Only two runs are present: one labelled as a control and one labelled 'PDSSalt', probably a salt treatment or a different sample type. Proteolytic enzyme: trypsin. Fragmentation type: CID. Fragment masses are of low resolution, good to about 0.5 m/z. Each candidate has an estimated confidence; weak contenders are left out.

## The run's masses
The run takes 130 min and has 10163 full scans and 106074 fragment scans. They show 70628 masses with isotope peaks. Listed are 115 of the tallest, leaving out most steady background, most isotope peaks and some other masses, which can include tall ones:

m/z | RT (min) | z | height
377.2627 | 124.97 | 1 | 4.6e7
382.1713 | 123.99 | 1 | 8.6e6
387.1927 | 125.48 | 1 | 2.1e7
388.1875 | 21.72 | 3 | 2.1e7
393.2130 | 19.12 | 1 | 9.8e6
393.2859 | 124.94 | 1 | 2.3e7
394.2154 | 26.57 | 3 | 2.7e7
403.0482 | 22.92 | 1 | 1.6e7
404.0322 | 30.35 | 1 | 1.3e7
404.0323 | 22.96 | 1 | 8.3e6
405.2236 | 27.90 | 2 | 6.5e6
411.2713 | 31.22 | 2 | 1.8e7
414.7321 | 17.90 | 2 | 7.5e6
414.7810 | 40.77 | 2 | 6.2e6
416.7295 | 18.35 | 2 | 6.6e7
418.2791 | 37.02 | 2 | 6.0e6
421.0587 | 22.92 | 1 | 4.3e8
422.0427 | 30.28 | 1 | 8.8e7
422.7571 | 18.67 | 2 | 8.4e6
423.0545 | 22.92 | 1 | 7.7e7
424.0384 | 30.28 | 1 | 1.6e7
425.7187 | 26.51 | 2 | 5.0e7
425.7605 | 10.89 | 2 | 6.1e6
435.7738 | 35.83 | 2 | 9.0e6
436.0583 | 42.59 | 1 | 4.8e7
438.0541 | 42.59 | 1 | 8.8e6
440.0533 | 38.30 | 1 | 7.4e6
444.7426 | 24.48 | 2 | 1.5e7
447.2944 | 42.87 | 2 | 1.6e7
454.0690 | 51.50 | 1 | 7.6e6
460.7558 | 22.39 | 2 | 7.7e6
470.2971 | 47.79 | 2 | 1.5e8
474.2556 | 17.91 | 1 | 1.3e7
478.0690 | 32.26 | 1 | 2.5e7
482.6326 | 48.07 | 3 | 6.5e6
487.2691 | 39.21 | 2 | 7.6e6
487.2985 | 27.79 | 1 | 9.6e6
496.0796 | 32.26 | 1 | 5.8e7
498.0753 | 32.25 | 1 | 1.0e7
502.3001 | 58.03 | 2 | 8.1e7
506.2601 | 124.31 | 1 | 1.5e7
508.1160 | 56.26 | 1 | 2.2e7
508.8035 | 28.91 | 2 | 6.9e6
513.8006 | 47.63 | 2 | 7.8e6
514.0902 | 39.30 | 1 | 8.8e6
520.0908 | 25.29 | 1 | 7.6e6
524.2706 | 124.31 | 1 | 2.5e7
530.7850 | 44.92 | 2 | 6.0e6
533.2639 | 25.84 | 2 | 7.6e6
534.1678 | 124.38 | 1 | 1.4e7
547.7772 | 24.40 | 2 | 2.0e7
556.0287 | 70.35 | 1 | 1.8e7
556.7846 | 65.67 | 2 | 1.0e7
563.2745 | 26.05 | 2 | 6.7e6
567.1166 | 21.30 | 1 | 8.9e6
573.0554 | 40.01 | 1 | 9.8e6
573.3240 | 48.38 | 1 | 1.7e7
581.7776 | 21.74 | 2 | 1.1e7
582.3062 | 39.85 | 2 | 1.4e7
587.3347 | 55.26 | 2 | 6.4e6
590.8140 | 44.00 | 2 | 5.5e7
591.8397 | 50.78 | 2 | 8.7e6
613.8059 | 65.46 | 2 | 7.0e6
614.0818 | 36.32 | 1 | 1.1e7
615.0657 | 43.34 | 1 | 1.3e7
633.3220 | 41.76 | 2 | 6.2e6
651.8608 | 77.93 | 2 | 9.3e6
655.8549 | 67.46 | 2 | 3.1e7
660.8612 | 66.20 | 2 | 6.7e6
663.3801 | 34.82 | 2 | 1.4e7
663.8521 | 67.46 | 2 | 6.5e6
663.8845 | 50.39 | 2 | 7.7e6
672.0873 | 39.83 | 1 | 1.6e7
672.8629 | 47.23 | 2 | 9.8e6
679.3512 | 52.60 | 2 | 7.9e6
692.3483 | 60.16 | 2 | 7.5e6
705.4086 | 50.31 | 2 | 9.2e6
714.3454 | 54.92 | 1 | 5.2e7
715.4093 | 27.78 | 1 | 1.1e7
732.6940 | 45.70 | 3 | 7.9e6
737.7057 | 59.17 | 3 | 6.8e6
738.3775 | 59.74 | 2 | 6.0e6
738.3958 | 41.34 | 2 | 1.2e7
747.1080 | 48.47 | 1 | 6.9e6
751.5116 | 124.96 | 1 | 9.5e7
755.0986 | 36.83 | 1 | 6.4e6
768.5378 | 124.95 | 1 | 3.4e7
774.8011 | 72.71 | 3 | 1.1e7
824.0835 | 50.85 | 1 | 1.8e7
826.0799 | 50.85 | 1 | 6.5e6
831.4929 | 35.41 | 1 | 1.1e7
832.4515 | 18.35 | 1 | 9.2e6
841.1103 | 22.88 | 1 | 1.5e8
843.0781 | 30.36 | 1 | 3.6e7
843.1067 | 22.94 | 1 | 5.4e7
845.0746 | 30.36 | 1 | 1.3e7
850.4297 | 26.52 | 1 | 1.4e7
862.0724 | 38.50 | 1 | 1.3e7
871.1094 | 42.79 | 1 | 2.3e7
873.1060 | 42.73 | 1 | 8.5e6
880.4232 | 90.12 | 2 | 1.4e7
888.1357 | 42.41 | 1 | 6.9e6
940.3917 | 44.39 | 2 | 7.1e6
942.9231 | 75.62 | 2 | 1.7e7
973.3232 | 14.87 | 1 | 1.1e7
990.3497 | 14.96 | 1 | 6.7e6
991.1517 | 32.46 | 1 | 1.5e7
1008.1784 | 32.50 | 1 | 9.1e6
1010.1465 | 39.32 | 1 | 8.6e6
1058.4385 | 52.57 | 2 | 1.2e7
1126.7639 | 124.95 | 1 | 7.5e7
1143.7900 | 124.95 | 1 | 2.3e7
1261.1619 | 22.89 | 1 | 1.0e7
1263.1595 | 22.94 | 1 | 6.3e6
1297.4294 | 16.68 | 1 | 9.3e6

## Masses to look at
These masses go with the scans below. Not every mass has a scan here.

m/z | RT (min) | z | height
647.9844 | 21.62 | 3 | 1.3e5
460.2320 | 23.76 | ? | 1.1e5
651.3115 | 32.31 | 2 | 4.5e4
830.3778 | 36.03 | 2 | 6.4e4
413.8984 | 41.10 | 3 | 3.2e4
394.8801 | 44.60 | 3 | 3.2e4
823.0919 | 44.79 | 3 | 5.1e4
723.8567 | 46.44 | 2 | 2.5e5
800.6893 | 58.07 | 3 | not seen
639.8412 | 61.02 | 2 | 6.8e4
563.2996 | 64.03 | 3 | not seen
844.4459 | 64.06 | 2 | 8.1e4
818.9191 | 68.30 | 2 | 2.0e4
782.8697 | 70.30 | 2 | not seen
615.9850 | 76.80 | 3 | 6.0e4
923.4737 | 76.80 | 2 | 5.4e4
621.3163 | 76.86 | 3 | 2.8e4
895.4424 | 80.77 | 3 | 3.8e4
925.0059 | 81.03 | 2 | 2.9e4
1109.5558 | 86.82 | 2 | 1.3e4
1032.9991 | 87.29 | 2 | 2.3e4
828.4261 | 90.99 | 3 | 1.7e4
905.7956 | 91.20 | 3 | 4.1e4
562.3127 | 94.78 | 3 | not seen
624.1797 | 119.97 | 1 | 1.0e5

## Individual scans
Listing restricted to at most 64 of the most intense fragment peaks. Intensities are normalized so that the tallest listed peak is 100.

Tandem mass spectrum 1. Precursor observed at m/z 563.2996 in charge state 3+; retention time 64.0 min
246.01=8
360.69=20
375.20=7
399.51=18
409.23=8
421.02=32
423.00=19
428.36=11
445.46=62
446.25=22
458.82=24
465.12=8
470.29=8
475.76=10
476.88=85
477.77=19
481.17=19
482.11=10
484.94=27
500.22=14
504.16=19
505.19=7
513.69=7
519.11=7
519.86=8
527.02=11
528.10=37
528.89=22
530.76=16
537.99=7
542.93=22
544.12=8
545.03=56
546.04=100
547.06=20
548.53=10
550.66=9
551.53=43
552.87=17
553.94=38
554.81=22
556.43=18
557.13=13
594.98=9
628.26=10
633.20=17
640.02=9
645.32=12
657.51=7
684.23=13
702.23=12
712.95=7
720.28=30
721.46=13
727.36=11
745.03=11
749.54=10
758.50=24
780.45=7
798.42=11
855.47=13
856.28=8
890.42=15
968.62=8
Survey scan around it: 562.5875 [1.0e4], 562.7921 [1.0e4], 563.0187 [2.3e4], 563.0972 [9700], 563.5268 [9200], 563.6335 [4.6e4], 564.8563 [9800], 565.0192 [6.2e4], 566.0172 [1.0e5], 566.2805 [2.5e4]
Candidate: ATLLTQVAGLSEEEAR
Confidence: near certain, 99%
Ions assigned: 246.01 = y(2) +AR, 375.20 = y(3) +E, 504.16 = y(4) +E, 633.20 = y(5) +E, 720.28 = y(6) +S, 360.69 = y(6)++, 890.42 = y(8) +GL, 445.46 = y(8)++, 481.17 = y(9)++ +A, 530.76 = y(10)++ +V, 594.98 = y(11)++ +Q, 645.32 = y(12)++ +T, 758.50 = y(14)++ +LL, 500.22 = b(5), 628.26 = b(6) +Q, 727.36 = b(7) +V, 798.42 = b(8) +A, 855.47 = b(9) +G, 428.36 = b(9)++, 968.62 = b(10) +L, 484.94 = b(10)++, 528.10 = b(11)++ +S, 657.51 = b(13)++ +EE, 780.45 = b(8)-H2O, 519.11 = b(11)-H2O++, 712.95 = b(14)-H2O++, 702.23 = y(6)-H2O or y(13)++, 505.19 = y(4) iso1, 721.46 = y(6) iso1, 856.28 = b(9) iso1

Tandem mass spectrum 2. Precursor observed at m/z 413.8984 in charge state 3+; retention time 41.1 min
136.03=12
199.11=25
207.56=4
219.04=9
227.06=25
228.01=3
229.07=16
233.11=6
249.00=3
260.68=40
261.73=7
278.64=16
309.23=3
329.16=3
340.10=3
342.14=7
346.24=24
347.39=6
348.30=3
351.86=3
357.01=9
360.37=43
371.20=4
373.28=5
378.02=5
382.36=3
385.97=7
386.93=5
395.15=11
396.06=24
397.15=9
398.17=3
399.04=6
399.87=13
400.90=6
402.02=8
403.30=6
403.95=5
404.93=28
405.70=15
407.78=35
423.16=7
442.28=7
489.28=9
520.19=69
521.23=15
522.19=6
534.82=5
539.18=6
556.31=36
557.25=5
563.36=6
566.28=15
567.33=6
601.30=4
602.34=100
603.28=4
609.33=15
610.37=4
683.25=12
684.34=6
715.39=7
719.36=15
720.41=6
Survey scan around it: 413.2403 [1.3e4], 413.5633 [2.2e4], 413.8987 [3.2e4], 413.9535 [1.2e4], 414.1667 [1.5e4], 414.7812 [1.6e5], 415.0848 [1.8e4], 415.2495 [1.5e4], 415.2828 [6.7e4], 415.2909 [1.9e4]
Candidate: KVTINYPFEK with an M+1 precursor
Confidence: near certain, 99%
Ions assigned: 423.16 = y(3) +FEK, 520.19 = y(4) +P, 260.68 = y(4)++, 683.25 = y(5) +Y, 342.14 = y(5)++, 329.16 = b(3) +KVT, 442.28 = b(4) +I, 556.31 = b(5) +N, 278.64 = b(5)++, 719.36 = b(6) +Y, 360.37 = b(6)++, 407.78 = precursor-H2O+++, 136.03 = imm(Y), 521.23 = y(4) iso1, 557.25 = b(5) iso1, 684.34 = y(5) iso1, 720.41 = b(6) iso1

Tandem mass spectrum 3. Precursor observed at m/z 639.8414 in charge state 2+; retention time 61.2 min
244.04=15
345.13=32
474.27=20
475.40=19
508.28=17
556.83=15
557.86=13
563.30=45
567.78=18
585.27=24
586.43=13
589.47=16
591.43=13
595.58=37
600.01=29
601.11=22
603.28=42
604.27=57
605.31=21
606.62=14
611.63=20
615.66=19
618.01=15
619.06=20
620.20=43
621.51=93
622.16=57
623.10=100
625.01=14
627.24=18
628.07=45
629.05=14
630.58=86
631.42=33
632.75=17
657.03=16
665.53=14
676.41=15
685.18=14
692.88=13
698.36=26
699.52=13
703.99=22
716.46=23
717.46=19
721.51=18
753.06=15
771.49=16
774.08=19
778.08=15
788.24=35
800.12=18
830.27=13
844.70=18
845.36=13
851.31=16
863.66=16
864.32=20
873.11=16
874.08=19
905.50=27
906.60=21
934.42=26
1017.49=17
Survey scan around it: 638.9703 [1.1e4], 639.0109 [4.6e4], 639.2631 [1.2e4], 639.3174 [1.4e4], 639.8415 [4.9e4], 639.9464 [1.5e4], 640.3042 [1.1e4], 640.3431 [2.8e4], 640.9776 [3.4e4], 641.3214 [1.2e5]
Candidate: EMITQIFATPK
Confidence: near certain, 99%
Ions assigned: 345.13 = y(3) +TPK, 563.30 = y(5) +FA, 676.41 = y(6) +I, 905.50 = y(8) +TQ, 603.28 = b(5), 716.46 = b(6) +I, 934.42 = b(8) +FA, 585.27 = b(5)-H2O, 698.36 = b(6)-H2O, 845.36 = b(7)-H2O, 1017.49 = b(9)-H2O, 244.04 = y(2) or b(2)-NH3, 630.58 = precursor-H2O++, 699.52 = b(6)-H2O iso1

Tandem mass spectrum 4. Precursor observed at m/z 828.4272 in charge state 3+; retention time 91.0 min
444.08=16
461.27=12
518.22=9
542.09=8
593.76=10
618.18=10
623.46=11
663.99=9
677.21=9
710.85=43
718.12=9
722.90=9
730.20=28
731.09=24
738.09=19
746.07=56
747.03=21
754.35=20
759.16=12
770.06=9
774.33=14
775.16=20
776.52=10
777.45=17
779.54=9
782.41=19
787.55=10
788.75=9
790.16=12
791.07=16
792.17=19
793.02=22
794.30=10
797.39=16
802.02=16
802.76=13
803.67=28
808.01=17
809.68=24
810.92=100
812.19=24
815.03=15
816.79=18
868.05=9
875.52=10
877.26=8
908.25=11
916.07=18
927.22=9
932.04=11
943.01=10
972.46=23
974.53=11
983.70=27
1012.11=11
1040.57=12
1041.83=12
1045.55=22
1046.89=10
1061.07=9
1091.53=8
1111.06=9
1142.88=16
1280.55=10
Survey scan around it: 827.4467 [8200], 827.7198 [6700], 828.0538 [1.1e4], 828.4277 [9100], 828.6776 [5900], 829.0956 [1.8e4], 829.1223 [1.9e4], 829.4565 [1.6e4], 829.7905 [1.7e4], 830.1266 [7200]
Candidate: LVGYNTDYIGAISAIEDGIGGLGSK
Confidence: very likely, 90%
Ions assigned: 461.27 = y(5), 518.22 = y(6) +G, 1045.55 = y(11), 722.90 = y(16)++, 779.54 = y(17)++ +I, 1280.55 = b(12), 776.52 = b(15)++ +SAI, 927.22 = b(18)++ +EDG, 983.70 = b(19)++ +I, 1012.11 = b(20)++ +G, 1040.57 = b(21)++ +G, 710.85 = b(14)-H2O++

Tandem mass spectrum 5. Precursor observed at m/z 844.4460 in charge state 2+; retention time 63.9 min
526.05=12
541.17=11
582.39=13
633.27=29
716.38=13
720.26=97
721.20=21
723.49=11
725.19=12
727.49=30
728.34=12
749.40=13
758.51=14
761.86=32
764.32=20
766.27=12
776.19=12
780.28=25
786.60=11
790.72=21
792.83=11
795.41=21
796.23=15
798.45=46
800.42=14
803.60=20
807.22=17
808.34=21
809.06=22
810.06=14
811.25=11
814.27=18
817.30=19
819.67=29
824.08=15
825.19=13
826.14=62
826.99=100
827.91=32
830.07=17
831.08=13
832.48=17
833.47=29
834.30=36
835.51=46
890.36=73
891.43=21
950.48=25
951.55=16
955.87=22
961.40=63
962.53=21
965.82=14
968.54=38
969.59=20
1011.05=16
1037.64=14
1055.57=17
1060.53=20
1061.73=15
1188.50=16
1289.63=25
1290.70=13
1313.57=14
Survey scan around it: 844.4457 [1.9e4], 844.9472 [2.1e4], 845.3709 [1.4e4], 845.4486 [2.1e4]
The same neutral mass as scan 1, at another charge and at about the same time. Recurring here: scan 1's b(7), b(8), b(10), y(5), y(6), y(8) and y(14)++.
Candidate: ATLLTQVAGLSEEEAR
Confidence: near certain, 99%
Ions assigned: 633.27 = y(5), 720.26 = y(6) +S, 833.47 = y(7) +L, 890.36 = y(8) +G, 961.40 = y(9) +A, 1060.53 = y(10) +V, 1188.50 = y(11) +Q, 1289.63 = y(12) +T, 758.51 = y(14)++ +LL, 809.06 = y(15)++ +T, 727.49 = b(7), 798.45 = b(8) +A, 968.54 = b(10) +GL, 1055.57 = b(11) +S, 950.48 = b(10)-H2O, 1037.64 = b(11)-H2O, 835.51 = precursor-H2O++, 721.20 = y(6) iso1, 728.34 = b(7) iso1, 891.43 = y(8) iso1, 962.53 = y(9) iso1, 969.59 = b(10) iso1, 1061.73 = y(10) iso1, 1290.70 = y(12) iso1

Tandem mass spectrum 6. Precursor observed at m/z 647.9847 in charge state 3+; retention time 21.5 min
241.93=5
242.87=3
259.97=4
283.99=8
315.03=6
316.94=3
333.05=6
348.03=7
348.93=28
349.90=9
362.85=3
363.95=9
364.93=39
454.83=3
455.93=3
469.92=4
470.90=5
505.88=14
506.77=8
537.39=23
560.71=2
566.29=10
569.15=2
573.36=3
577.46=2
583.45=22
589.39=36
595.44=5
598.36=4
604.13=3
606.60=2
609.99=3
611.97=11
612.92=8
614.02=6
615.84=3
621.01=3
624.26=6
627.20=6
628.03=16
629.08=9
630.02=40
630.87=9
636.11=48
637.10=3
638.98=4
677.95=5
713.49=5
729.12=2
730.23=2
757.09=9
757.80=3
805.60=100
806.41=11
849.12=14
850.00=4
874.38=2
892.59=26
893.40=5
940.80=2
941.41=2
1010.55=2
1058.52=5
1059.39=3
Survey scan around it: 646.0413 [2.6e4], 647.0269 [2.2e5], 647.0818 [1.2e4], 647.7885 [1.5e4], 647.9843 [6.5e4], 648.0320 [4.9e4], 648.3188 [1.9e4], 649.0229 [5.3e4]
Candidate: ASSSPSAESKPQSEPVEPK
Confidence: near certain, 99%
Ions assigned: 1010.55 = y(9), 505.88 = y(9)++, 677.95 = y(12)++ +ESK, 713.49 = y(13)++ +A, 757.09 = y(14)++ +S, 805.60 = y(15)++ +P, 537.39 = y(15)+++, 849.12 = y(16)++ +S, 566.29 = y(16)+++, 892.59 = y(17)++ +S, 333.05 = b(4)

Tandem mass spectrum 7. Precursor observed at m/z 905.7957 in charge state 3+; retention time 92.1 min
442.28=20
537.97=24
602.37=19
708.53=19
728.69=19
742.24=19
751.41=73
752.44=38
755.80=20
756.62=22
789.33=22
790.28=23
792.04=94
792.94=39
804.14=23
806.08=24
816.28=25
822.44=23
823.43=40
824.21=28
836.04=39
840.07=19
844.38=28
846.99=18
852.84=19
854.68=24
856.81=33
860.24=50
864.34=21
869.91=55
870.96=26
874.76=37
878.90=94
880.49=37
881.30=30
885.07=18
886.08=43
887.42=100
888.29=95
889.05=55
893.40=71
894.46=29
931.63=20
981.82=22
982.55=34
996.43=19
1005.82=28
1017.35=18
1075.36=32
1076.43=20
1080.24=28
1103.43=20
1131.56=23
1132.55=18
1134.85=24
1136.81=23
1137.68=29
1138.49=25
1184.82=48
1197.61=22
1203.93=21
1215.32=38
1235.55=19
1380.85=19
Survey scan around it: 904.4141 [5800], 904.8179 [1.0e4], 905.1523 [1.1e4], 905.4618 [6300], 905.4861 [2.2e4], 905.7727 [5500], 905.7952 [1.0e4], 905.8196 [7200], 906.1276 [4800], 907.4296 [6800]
Candidate: unknown

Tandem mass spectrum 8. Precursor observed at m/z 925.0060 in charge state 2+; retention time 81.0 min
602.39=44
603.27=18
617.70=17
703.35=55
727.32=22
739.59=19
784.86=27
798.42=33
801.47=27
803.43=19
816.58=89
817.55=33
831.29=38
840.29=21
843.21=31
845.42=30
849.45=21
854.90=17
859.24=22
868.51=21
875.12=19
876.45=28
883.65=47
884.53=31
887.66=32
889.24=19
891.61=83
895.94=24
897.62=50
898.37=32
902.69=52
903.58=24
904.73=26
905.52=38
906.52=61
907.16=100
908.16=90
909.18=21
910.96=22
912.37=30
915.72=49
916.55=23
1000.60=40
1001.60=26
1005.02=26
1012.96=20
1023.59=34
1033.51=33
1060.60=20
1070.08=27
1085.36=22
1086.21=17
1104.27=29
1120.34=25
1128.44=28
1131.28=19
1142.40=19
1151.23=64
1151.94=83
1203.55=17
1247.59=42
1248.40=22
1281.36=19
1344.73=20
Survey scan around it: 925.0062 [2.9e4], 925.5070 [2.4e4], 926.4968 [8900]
Candidate: TQYLDDIAILTGGTVIR
Confidence: very likely, 90%
Ions assigned: 602.39 = y(6), 703.35 = y(7) +T, 816.58 = y(8) +L, 1000.60 = y(10) +AI, 849.45 = b(7), 1033.51 = b(9) +AI, 1247.59 = b(11) +LT, 831.29 = b(7)-H2O, 1344.73 = b(13)-NH3, 915.72 = precursor-H2O++, 817.55 = y(8) iso1, 1001.60 = y(10) iso1, 1248.40 = b(11) iso1

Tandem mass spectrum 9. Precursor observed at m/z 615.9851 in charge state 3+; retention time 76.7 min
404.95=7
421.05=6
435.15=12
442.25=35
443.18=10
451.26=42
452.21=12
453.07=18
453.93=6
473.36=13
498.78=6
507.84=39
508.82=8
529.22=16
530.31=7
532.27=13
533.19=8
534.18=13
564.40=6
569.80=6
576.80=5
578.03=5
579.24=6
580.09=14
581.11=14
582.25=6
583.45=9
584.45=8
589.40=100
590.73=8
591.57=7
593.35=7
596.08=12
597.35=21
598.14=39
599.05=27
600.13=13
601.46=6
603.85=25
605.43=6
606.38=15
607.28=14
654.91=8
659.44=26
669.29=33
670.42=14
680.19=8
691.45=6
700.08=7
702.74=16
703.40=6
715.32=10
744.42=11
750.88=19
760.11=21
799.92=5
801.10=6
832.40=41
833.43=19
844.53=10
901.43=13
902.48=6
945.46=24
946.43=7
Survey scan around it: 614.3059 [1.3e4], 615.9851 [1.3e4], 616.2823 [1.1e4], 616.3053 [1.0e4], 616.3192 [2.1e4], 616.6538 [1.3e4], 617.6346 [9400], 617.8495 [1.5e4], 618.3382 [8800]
Candidate: IDVPLMYIGEDASPGLR
Confidence: near certain, 99%
Ions assigned: 442.25 = y(4), 529.22 = y(5) +S, 715.32 = y(7) +DA, 901.43 = y(9) +GE, 451.26 = y(9)++, 507.84 = y(10)++ +I, 589.40 = y(11)++ +Y, 654.91 = y(12)++ +M, 760.11 = y(14)++ +PL, 669.29 = b(6), 832.40 = b(7) +Y, 945.46 = b(8) +I, 473.36 = b(8)++, 659.44 = b(12)++, 702.74 = b(13)++ +S, 443.18 = y(4) iso1, 530.31 = y(5) iso1, 670.42 = b(6) iso1, 833.43 = b(7) iso1, 902.48 = y(9) iso1, 946.43 = b(8) iso1

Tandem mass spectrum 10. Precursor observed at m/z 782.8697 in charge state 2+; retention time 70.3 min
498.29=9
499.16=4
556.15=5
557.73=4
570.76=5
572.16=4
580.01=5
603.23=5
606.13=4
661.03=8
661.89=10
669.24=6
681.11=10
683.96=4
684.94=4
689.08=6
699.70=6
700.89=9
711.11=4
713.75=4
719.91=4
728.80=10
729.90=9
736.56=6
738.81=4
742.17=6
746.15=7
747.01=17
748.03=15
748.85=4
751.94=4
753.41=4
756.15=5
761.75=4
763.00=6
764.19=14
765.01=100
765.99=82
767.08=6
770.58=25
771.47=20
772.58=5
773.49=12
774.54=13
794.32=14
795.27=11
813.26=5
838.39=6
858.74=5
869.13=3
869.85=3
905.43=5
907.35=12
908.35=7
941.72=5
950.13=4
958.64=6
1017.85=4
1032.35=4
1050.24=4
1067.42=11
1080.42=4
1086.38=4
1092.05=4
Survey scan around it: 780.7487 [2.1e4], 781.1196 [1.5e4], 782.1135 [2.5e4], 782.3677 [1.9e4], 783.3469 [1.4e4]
Candidate: GWDQGILGMC[Carbamidomethyl]IGEK with an M+1 precursor
Confidence: toss-up, 45%
Ions assigned: 606.13 = y(5), 794.32 = y(7) +GM, 907.35 = y(8) +L, 661.03 = y(12)++, 770.58 = b(7), 753.41 = b(7)-NH3, 773.49 = precursor-H2O++, 908.35 = y(8) iso1

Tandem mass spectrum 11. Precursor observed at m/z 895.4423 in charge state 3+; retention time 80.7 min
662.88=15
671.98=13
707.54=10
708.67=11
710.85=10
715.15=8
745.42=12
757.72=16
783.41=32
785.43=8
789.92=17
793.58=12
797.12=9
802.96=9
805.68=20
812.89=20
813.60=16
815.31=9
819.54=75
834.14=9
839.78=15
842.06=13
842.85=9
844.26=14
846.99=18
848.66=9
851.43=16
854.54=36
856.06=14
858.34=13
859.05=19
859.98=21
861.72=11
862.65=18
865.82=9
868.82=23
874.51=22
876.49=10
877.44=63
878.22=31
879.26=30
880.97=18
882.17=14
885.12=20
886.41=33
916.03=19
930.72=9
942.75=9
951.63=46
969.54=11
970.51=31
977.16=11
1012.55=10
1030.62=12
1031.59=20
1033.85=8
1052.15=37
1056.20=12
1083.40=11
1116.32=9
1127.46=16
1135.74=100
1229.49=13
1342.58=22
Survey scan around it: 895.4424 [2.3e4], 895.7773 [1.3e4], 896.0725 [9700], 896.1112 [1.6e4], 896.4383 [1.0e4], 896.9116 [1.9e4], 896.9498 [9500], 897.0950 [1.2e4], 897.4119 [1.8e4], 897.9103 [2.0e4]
Candidate: IDWPAYPHYQAPEDFAPIILDGR
Confidence: very likely, 90%
Ions assigned: 783.41 = y(7), 854.54 = y(8) +A, 707.54 = y(13)++, 1135.74 = y(20)++, 819.54 = y(21)+++ +W, 916.03 = b(15)++, 951.63 = b(16)++ +A, 671.98 = y(12)++ or b(11)++, 1342.58 = b(11) or y(12)

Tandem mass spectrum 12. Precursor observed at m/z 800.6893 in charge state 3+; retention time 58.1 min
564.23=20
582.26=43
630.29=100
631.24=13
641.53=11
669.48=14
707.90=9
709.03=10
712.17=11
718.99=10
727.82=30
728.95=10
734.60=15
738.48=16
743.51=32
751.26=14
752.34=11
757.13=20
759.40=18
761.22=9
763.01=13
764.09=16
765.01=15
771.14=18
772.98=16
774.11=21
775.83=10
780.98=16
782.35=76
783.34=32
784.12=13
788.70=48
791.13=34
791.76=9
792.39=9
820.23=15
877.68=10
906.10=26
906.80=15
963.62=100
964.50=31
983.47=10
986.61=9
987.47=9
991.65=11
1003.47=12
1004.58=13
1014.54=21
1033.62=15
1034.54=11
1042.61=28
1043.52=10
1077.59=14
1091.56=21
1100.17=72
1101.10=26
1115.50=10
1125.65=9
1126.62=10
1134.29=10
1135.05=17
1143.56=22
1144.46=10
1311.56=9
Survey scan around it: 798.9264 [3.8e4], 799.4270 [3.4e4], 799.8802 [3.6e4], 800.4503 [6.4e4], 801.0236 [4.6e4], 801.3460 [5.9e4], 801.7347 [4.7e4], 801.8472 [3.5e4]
Candidate: ISDGTN[Deamidated]GDVAADSYHLYEEDVK with an M+1 precursor
Confidence: toss-up, 50%
Ions assigned: 782.35 = y(6), 820.23 = y(14)++, 877.68 = y(15)++ +D, 906.10 = y(16)++ +G, 963.62 = y(17)++ +N[Deamidated], 1042.61 = y(19)++ +GT, 1100.17 = y(20)++ +D, 1143.56 = y(21)++ +S, 761.22 = b(8), 1077.59 = b(20)++, 783.34 = y(6) iso1

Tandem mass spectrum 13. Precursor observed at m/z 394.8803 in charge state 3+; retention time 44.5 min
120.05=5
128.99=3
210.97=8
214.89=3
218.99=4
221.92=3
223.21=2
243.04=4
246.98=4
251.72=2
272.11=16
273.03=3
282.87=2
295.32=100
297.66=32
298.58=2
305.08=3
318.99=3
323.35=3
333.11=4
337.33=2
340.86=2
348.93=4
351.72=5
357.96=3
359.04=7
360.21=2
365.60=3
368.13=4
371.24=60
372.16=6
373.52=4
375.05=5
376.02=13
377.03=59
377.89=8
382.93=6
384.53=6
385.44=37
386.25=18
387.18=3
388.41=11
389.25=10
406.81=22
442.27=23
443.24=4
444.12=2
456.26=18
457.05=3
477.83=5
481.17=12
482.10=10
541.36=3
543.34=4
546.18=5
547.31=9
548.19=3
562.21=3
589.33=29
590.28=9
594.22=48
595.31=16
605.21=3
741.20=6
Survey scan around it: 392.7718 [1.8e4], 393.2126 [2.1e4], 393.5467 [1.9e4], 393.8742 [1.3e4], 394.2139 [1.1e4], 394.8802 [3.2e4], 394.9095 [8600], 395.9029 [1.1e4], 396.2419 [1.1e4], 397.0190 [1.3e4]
Candidate: HDEVIFAVPR
Confidence: very likely, 95%
Ions assigned: 272.11 = y(2) +PR, 371.24 = y(3) +V, 442.27 = y(4) +A, 589.33 = y(5) +F, 295.32 = y(5)++, 351.72 = y(6)++ +I, 481.17 = b(4), 594.22 = b(5) +I, 297.66 = b(5)++, 406.81 = b(7)++ +FA, 456.26 = b(8)++ +V, 120.05 = imm(F), 372.16 = y(3) iso1, 443.24 = y(4) iso1, 590.28 = y(5) iso1, 595.31 = b(5) iso1

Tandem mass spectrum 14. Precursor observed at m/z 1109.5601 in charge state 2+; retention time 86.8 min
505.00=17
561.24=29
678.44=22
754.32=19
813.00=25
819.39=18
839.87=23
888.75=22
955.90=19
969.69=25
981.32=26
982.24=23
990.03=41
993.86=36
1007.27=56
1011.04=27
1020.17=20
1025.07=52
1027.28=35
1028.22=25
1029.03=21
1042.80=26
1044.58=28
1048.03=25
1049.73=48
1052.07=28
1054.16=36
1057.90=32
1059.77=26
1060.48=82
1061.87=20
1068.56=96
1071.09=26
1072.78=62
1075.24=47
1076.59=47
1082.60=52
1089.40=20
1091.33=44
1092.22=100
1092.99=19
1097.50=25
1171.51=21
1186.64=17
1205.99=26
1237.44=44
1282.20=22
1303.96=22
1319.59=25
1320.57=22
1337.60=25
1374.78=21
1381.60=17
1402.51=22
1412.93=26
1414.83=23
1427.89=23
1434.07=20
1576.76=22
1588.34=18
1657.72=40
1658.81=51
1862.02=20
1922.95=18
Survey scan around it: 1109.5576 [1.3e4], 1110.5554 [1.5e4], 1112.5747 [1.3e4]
Candidate: SALVASDAEEDDILDLGFLPK
Confidence: toss-up, 60%
Competing matches: ATTTTTTTTTTSVLRSSETEK with an M+1 precursor (long shot, 5%)
The evidence is split between these peptides.
Ions assigned under the best match: 561.24 = y(5), 1374.78 = y(12), 1657.72 = b(16), 1862.02 = b(18) +GF

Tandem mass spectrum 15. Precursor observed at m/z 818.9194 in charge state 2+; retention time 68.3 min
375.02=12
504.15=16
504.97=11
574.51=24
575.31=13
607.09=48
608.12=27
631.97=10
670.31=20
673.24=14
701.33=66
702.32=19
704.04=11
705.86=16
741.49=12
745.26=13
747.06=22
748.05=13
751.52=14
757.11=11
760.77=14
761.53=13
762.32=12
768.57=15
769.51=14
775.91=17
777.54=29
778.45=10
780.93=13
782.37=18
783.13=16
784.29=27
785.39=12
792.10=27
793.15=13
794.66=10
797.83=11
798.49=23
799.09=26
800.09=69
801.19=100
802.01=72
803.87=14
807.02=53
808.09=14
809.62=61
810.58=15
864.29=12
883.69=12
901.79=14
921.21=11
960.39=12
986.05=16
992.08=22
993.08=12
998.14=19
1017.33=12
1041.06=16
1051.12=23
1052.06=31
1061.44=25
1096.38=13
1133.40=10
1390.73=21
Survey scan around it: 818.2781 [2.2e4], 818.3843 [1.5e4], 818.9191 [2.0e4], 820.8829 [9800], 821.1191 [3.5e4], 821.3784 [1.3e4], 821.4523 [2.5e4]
Candidate: VFSEITDEIVEVEK
Confidence: very likely, 90%
Ions assigned: 375.02 = y(3) +VEK, 504.15 = y(4) +E, 960.39 = y(8), 1061.44 = y(9) +T, 1390.73 = y(12) +SEI, 921.21 = b(8), 1133.40 = b(10) +IV, 809.62 = precursor-H2O++

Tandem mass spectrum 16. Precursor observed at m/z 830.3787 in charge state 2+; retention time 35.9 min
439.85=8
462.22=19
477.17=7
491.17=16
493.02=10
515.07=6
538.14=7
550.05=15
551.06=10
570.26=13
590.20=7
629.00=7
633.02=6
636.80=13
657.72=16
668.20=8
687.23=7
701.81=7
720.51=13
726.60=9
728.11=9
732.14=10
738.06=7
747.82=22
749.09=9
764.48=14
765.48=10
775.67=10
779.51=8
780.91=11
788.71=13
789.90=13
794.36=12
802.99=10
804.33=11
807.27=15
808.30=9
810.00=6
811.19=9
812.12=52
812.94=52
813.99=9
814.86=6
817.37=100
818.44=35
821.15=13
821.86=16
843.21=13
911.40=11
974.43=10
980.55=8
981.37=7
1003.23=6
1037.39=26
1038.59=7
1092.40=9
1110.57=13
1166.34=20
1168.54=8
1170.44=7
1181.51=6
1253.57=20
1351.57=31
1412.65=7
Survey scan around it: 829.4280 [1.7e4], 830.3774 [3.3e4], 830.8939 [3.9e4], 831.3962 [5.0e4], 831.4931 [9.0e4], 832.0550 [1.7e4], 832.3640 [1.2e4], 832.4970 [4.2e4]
Candidate: GYGESEGYPSQSGITK
Confidence: near certain, 99%
Ions assigned: 817.37 = y(8), 980.55 = y(9) +Y, 1037.39 = y(10) +G, 1166.34 = y(11) +E, 1253.57 = y(12) +S, 843.21 = b(8), 1412.65 = b(14), 477.17 = b(5)-NH3, 720.51 = y(7) or y(14)++, 821.15 = precursor-H2O++, 818.44 = y(8) iso1, 1038.59 = y(10) iso1

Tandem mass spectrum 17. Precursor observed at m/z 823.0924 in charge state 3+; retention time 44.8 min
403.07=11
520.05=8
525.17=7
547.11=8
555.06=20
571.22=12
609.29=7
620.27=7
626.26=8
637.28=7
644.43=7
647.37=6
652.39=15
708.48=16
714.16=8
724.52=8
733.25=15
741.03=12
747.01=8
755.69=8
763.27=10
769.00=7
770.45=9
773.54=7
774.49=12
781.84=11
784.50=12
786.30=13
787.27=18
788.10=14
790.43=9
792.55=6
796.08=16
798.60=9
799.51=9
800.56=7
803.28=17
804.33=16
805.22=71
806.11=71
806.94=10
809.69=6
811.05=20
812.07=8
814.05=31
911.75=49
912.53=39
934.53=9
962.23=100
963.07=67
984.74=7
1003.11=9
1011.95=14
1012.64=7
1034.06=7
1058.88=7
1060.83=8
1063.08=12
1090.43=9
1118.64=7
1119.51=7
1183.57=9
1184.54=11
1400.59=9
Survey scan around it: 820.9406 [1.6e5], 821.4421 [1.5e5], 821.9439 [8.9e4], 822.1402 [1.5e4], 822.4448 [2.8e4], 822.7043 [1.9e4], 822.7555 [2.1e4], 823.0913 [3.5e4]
Candidate: unassigned

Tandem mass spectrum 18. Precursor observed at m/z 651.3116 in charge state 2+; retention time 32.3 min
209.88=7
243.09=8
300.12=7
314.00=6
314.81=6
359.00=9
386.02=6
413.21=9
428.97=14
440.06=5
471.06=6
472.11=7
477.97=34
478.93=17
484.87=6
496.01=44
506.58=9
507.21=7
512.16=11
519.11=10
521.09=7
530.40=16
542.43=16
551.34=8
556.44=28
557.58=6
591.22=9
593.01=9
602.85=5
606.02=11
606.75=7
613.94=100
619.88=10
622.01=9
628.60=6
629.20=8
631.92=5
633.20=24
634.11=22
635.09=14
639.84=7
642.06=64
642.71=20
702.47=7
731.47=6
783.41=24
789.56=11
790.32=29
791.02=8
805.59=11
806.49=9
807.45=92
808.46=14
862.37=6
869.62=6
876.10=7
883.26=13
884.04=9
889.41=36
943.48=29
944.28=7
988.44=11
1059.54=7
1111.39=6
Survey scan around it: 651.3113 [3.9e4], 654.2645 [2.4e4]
Candidate: LEAVVDRC[Carbamidomethyl]PADG
Confidence: near certain, 99%
Ions assigned: 359.00 = y(4), 519.11 = y(5) +C[Carbamidomethyl], 790.32 = y(7) +DR, 889.41 = y(8) +V, 988.44 = y(9) +V, 1059.54 = y(10) +A, 530.40 = y(10)++, 243.09 = b(2) +LE, 413.21 = b(4) +AV, 783.41 = b(7) +VDR, 943.48 = b(8) +C[Carbamidomethyl], 556.44 = b(10)++ +PA, 613.94 = b(11)++ +D, 642.06 = precursor-H2O++

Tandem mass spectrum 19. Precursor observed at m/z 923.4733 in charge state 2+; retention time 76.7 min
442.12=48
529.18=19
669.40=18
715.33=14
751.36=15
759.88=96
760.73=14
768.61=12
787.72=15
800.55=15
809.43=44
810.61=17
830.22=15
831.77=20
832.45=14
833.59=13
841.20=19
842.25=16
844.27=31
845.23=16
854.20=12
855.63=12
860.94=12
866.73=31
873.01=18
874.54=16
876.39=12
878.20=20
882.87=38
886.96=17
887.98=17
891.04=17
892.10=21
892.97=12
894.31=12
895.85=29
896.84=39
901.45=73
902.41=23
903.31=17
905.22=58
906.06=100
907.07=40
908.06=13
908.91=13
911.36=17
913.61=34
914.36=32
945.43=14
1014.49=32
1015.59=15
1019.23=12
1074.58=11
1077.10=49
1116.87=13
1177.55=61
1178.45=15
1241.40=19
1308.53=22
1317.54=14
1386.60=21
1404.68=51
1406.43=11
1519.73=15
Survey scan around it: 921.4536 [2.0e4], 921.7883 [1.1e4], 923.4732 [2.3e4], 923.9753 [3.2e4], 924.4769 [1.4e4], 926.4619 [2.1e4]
The same neutral mass as scan 9, in a different charge state and at about the same time. The peaks in common include scan 9's b(6), b(7), b(8), y(4), y(5), y(7), y(9) and y(14)++.
Candidate: IDVPLMYIGEDASPGLR
Confidence: near certain, 99%
Ions assigned: 442.12 = y(4), 529.18 = y(5) +S, 715.33 = y(7) +DA, 844.27 = y(8) +E, 901.45 = y(9) +G, 1014.49 = y(10) +I, 1177.55 = y(11) +Y, 1308.53 = y(12) +M, 759.88 = y(14)++ +PL, 809.43 = y(15)++ +V, 866.73 = y(16)++ +D, 669.40 = b(6), 832.45 = b(7) +Y, 945.43 = b(8) +I, 1317.54 = b(12), 1404.68 = b(13) +S, 1386.60 = b(13)-H2O, 914.36 = precursor-H2O++, 845.23 = y(8) iso1, 902.41 = y(9) iso1, 1015.59 = y(10) iso1, 1178.45 = y(11) iso1

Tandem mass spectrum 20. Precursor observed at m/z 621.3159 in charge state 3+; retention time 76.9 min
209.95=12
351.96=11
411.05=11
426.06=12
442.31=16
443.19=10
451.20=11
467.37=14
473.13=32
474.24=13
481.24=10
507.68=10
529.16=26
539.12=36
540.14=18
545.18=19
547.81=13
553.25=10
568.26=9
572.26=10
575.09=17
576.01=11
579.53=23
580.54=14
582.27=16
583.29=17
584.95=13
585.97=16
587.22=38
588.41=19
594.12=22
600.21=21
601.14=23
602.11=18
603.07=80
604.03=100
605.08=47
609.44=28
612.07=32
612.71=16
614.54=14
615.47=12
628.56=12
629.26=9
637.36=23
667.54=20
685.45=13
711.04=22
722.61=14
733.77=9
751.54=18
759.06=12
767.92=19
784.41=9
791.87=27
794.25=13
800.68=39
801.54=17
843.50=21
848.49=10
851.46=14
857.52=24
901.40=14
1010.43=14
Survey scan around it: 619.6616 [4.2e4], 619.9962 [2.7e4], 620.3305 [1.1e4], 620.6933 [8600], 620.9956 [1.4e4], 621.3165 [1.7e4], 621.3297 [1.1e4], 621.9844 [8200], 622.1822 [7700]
Against scan 9, this peptide measures about 15.99 Da heavier. The peaks in common include that scan's y(4), y(5), y(9), y(9)++ and y(10)++. Shifted by that mass, divided by the ion's charge: that scan's b(6) to 685.45, b(7) to 848.49, b(8)++ to 481.24, b(12)++ to 667.54, y(14)++ to 767.92.
Candidate: IDVPLM[Oxidation]YIGEDASPGLR
Confidence: very likely, 90%
Ions assigned: 442.31 = y(4), 529.16 = y(5) +S, 600.21 = y(6) +A, 901.40 = y(9) +GED, 451.20 = y(9)++, 507.68 = y(10)++ +I, 767.92 = y(14)++, 685.45 = b(6), 848.49 = b(7) +Y, 481.24 = b(8)++ +I, 667.54 = b(12)++, 583.29 = y(6)-NH3

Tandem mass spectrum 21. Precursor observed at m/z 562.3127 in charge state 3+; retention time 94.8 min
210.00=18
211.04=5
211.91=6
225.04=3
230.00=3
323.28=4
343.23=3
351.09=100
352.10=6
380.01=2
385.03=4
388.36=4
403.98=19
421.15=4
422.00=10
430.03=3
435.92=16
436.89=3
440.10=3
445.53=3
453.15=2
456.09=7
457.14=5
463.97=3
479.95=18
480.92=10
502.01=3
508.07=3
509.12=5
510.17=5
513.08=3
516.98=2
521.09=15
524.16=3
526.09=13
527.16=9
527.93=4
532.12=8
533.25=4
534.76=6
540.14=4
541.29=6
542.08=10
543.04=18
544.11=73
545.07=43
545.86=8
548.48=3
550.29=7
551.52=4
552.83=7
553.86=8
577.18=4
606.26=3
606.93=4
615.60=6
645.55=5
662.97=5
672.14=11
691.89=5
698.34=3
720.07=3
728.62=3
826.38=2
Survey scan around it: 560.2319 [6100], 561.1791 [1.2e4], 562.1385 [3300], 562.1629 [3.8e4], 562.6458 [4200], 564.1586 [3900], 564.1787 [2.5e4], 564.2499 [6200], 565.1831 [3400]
Candidate: DNLIATVVDVLQTQR
Confidence: near certain, 99%
Ions assigned: 403.98 = y(3) +TQR, 532.12 = y(4) +Q, 479.95 = y(8)++, 672.14 = y(12)++, 230.00 = b(2) +DN, 456.09 = b(4) +LI, 826.38 = b(8)

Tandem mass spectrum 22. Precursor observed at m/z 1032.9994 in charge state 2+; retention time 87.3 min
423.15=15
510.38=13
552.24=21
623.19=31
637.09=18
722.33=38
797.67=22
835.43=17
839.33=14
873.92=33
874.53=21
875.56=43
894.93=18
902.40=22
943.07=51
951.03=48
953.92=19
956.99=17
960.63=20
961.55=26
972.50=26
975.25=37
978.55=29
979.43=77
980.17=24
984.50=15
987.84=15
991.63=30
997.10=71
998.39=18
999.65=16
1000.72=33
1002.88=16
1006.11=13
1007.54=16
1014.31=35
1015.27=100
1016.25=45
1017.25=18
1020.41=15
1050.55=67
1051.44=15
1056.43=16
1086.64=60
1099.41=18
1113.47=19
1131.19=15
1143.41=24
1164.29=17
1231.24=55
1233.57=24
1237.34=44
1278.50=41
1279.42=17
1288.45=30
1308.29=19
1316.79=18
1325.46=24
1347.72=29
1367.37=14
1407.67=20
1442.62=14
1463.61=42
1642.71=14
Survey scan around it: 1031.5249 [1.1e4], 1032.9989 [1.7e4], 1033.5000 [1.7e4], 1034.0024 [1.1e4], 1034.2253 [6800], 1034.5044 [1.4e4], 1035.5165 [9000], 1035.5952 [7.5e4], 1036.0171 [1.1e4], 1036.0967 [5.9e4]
Candidate: ASC[Carbamidomethyl]PELEDIAGSLVAETFR
Confidence: near certain, 99%
Ions assigned: 423.15 = y(3) +TFR, 552.24 = y(4) +E, 623.19 = y(5) +A, 722.33 = y(6) +V, 835.43 = y(7) +L, 979.43 = y(9) +GS, 1050.55 = y(10) +A, 1278.50 = y(12) +DI, 1407.67 = y(13) +E, 873.92 = y(16)++ +PEL, 953.92 = y(17)++ +C[Carbamidomethyl], 902.40 = b(8), 1015.27 = b(9) +I, 1086.64 = b(10) +A, 1143.41 = b(11) +G, 1442.62 = b(14) +SLV, 1642.71 = b(16) +AE, 1325.46 = b(13)-H2O, 1016.25 = b(9) iso1, 1051.44 = y(10) iso1, 1279.42 = y(12) iso1

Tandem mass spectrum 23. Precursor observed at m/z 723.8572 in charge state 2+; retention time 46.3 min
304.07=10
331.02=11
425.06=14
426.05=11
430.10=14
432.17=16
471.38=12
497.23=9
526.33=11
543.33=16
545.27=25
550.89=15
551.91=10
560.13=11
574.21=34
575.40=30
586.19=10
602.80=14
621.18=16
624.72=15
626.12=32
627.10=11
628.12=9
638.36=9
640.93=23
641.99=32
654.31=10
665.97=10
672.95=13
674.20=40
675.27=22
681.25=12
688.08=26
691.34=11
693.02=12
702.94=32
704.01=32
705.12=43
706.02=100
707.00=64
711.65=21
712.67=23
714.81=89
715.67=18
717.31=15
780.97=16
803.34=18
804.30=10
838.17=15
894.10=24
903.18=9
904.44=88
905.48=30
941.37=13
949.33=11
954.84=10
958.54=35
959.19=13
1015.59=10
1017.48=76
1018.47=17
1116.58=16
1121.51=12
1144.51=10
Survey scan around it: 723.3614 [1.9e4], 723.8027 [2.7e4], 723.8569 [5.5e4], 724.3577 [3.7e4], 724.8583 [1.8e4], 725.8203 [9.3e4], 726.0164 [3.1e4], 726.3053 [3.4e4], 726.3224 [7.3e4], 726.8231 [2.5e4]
Candidate: TNDVLTEEIQER
Confidence: near certain, 99%
Ions assigned: 304.07 = y(2) +ER, 432.17 = y(3) +Q, 545.27 = y(4) +I, 674.20 = y(5) +E, 803.34 = y(6) +E, 904.44 = y(7) +T, 1017.48 = y(8) +L, 1116.58 = y(9) +V, 331.02 = b(3) +TND, 430.10 = b(4) +V, 543.33 = b(5) +L, 1015.59 = b(9), 714.81 = precursor-H2O++, 675.27 = y(5) iso1, 804.30 = y(6) iso1, 905.48 = y(7) iso1, 1018.47 = y(8) iso1

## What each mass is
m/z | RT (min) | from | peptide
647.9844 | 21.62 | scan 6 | ASSSPSAESKPQSEPVEPK
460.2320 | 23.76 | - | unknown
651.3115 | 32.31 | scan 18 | LEAVVDRC[Carbamidomethyl]PADG
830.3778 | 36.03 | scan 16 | GYGESEGYPSQSGITK
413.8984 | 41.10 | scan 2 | KVTINYPFEK with an M+1 precursor
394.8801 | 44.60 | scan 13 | HDEVIFAVPR
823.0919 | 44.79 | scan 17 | unknown
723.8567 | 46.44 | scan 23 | TNDVLTEEIQER
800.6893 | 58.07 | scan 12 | ISDGTN[Deamidated]GDVAADSYHLYEEDVK with an M+1 precursor (only a guess)
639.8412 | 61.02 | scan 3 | EMITQIFATPK
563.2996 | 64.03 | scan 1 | ATLLTQVAGLSEEEAR
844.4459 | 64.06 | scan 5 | ATLLTQVAGLSEEEAR
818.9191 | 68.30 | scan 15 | VFSEITDEIVEVEK
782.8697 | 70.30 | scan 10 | GWDQGILGMC[Carbamidomethyl]IGEK with an M+1 precursor (only a guess)
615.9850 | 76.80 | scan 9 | IDVPLMYIGEDASPGLR
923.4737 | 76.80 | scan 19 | IDVPLMYIGEDASPGLR
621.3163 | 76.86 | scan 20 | IDVPLM[Oxidation]YIGEDASPGLR
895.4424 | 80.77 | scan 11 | IDWPAYPHYQAPEDFAPIILDGR
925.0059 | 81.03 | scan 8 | TQYLDDIAILTGGTVIR
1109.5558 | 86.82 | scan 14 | SALVASDAEEDDILDLGFLPK (uncertain)
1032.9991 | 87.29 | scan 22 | ASC[Carbamidomethyl]PELEDIAGSLVAETFR
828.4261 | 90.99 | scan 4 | LVGYNTDYIGAISAIEDGIGGLGSK
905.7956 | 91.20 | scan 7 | unknown
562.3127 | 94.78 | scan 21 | DNLIATVVDVLQTQR
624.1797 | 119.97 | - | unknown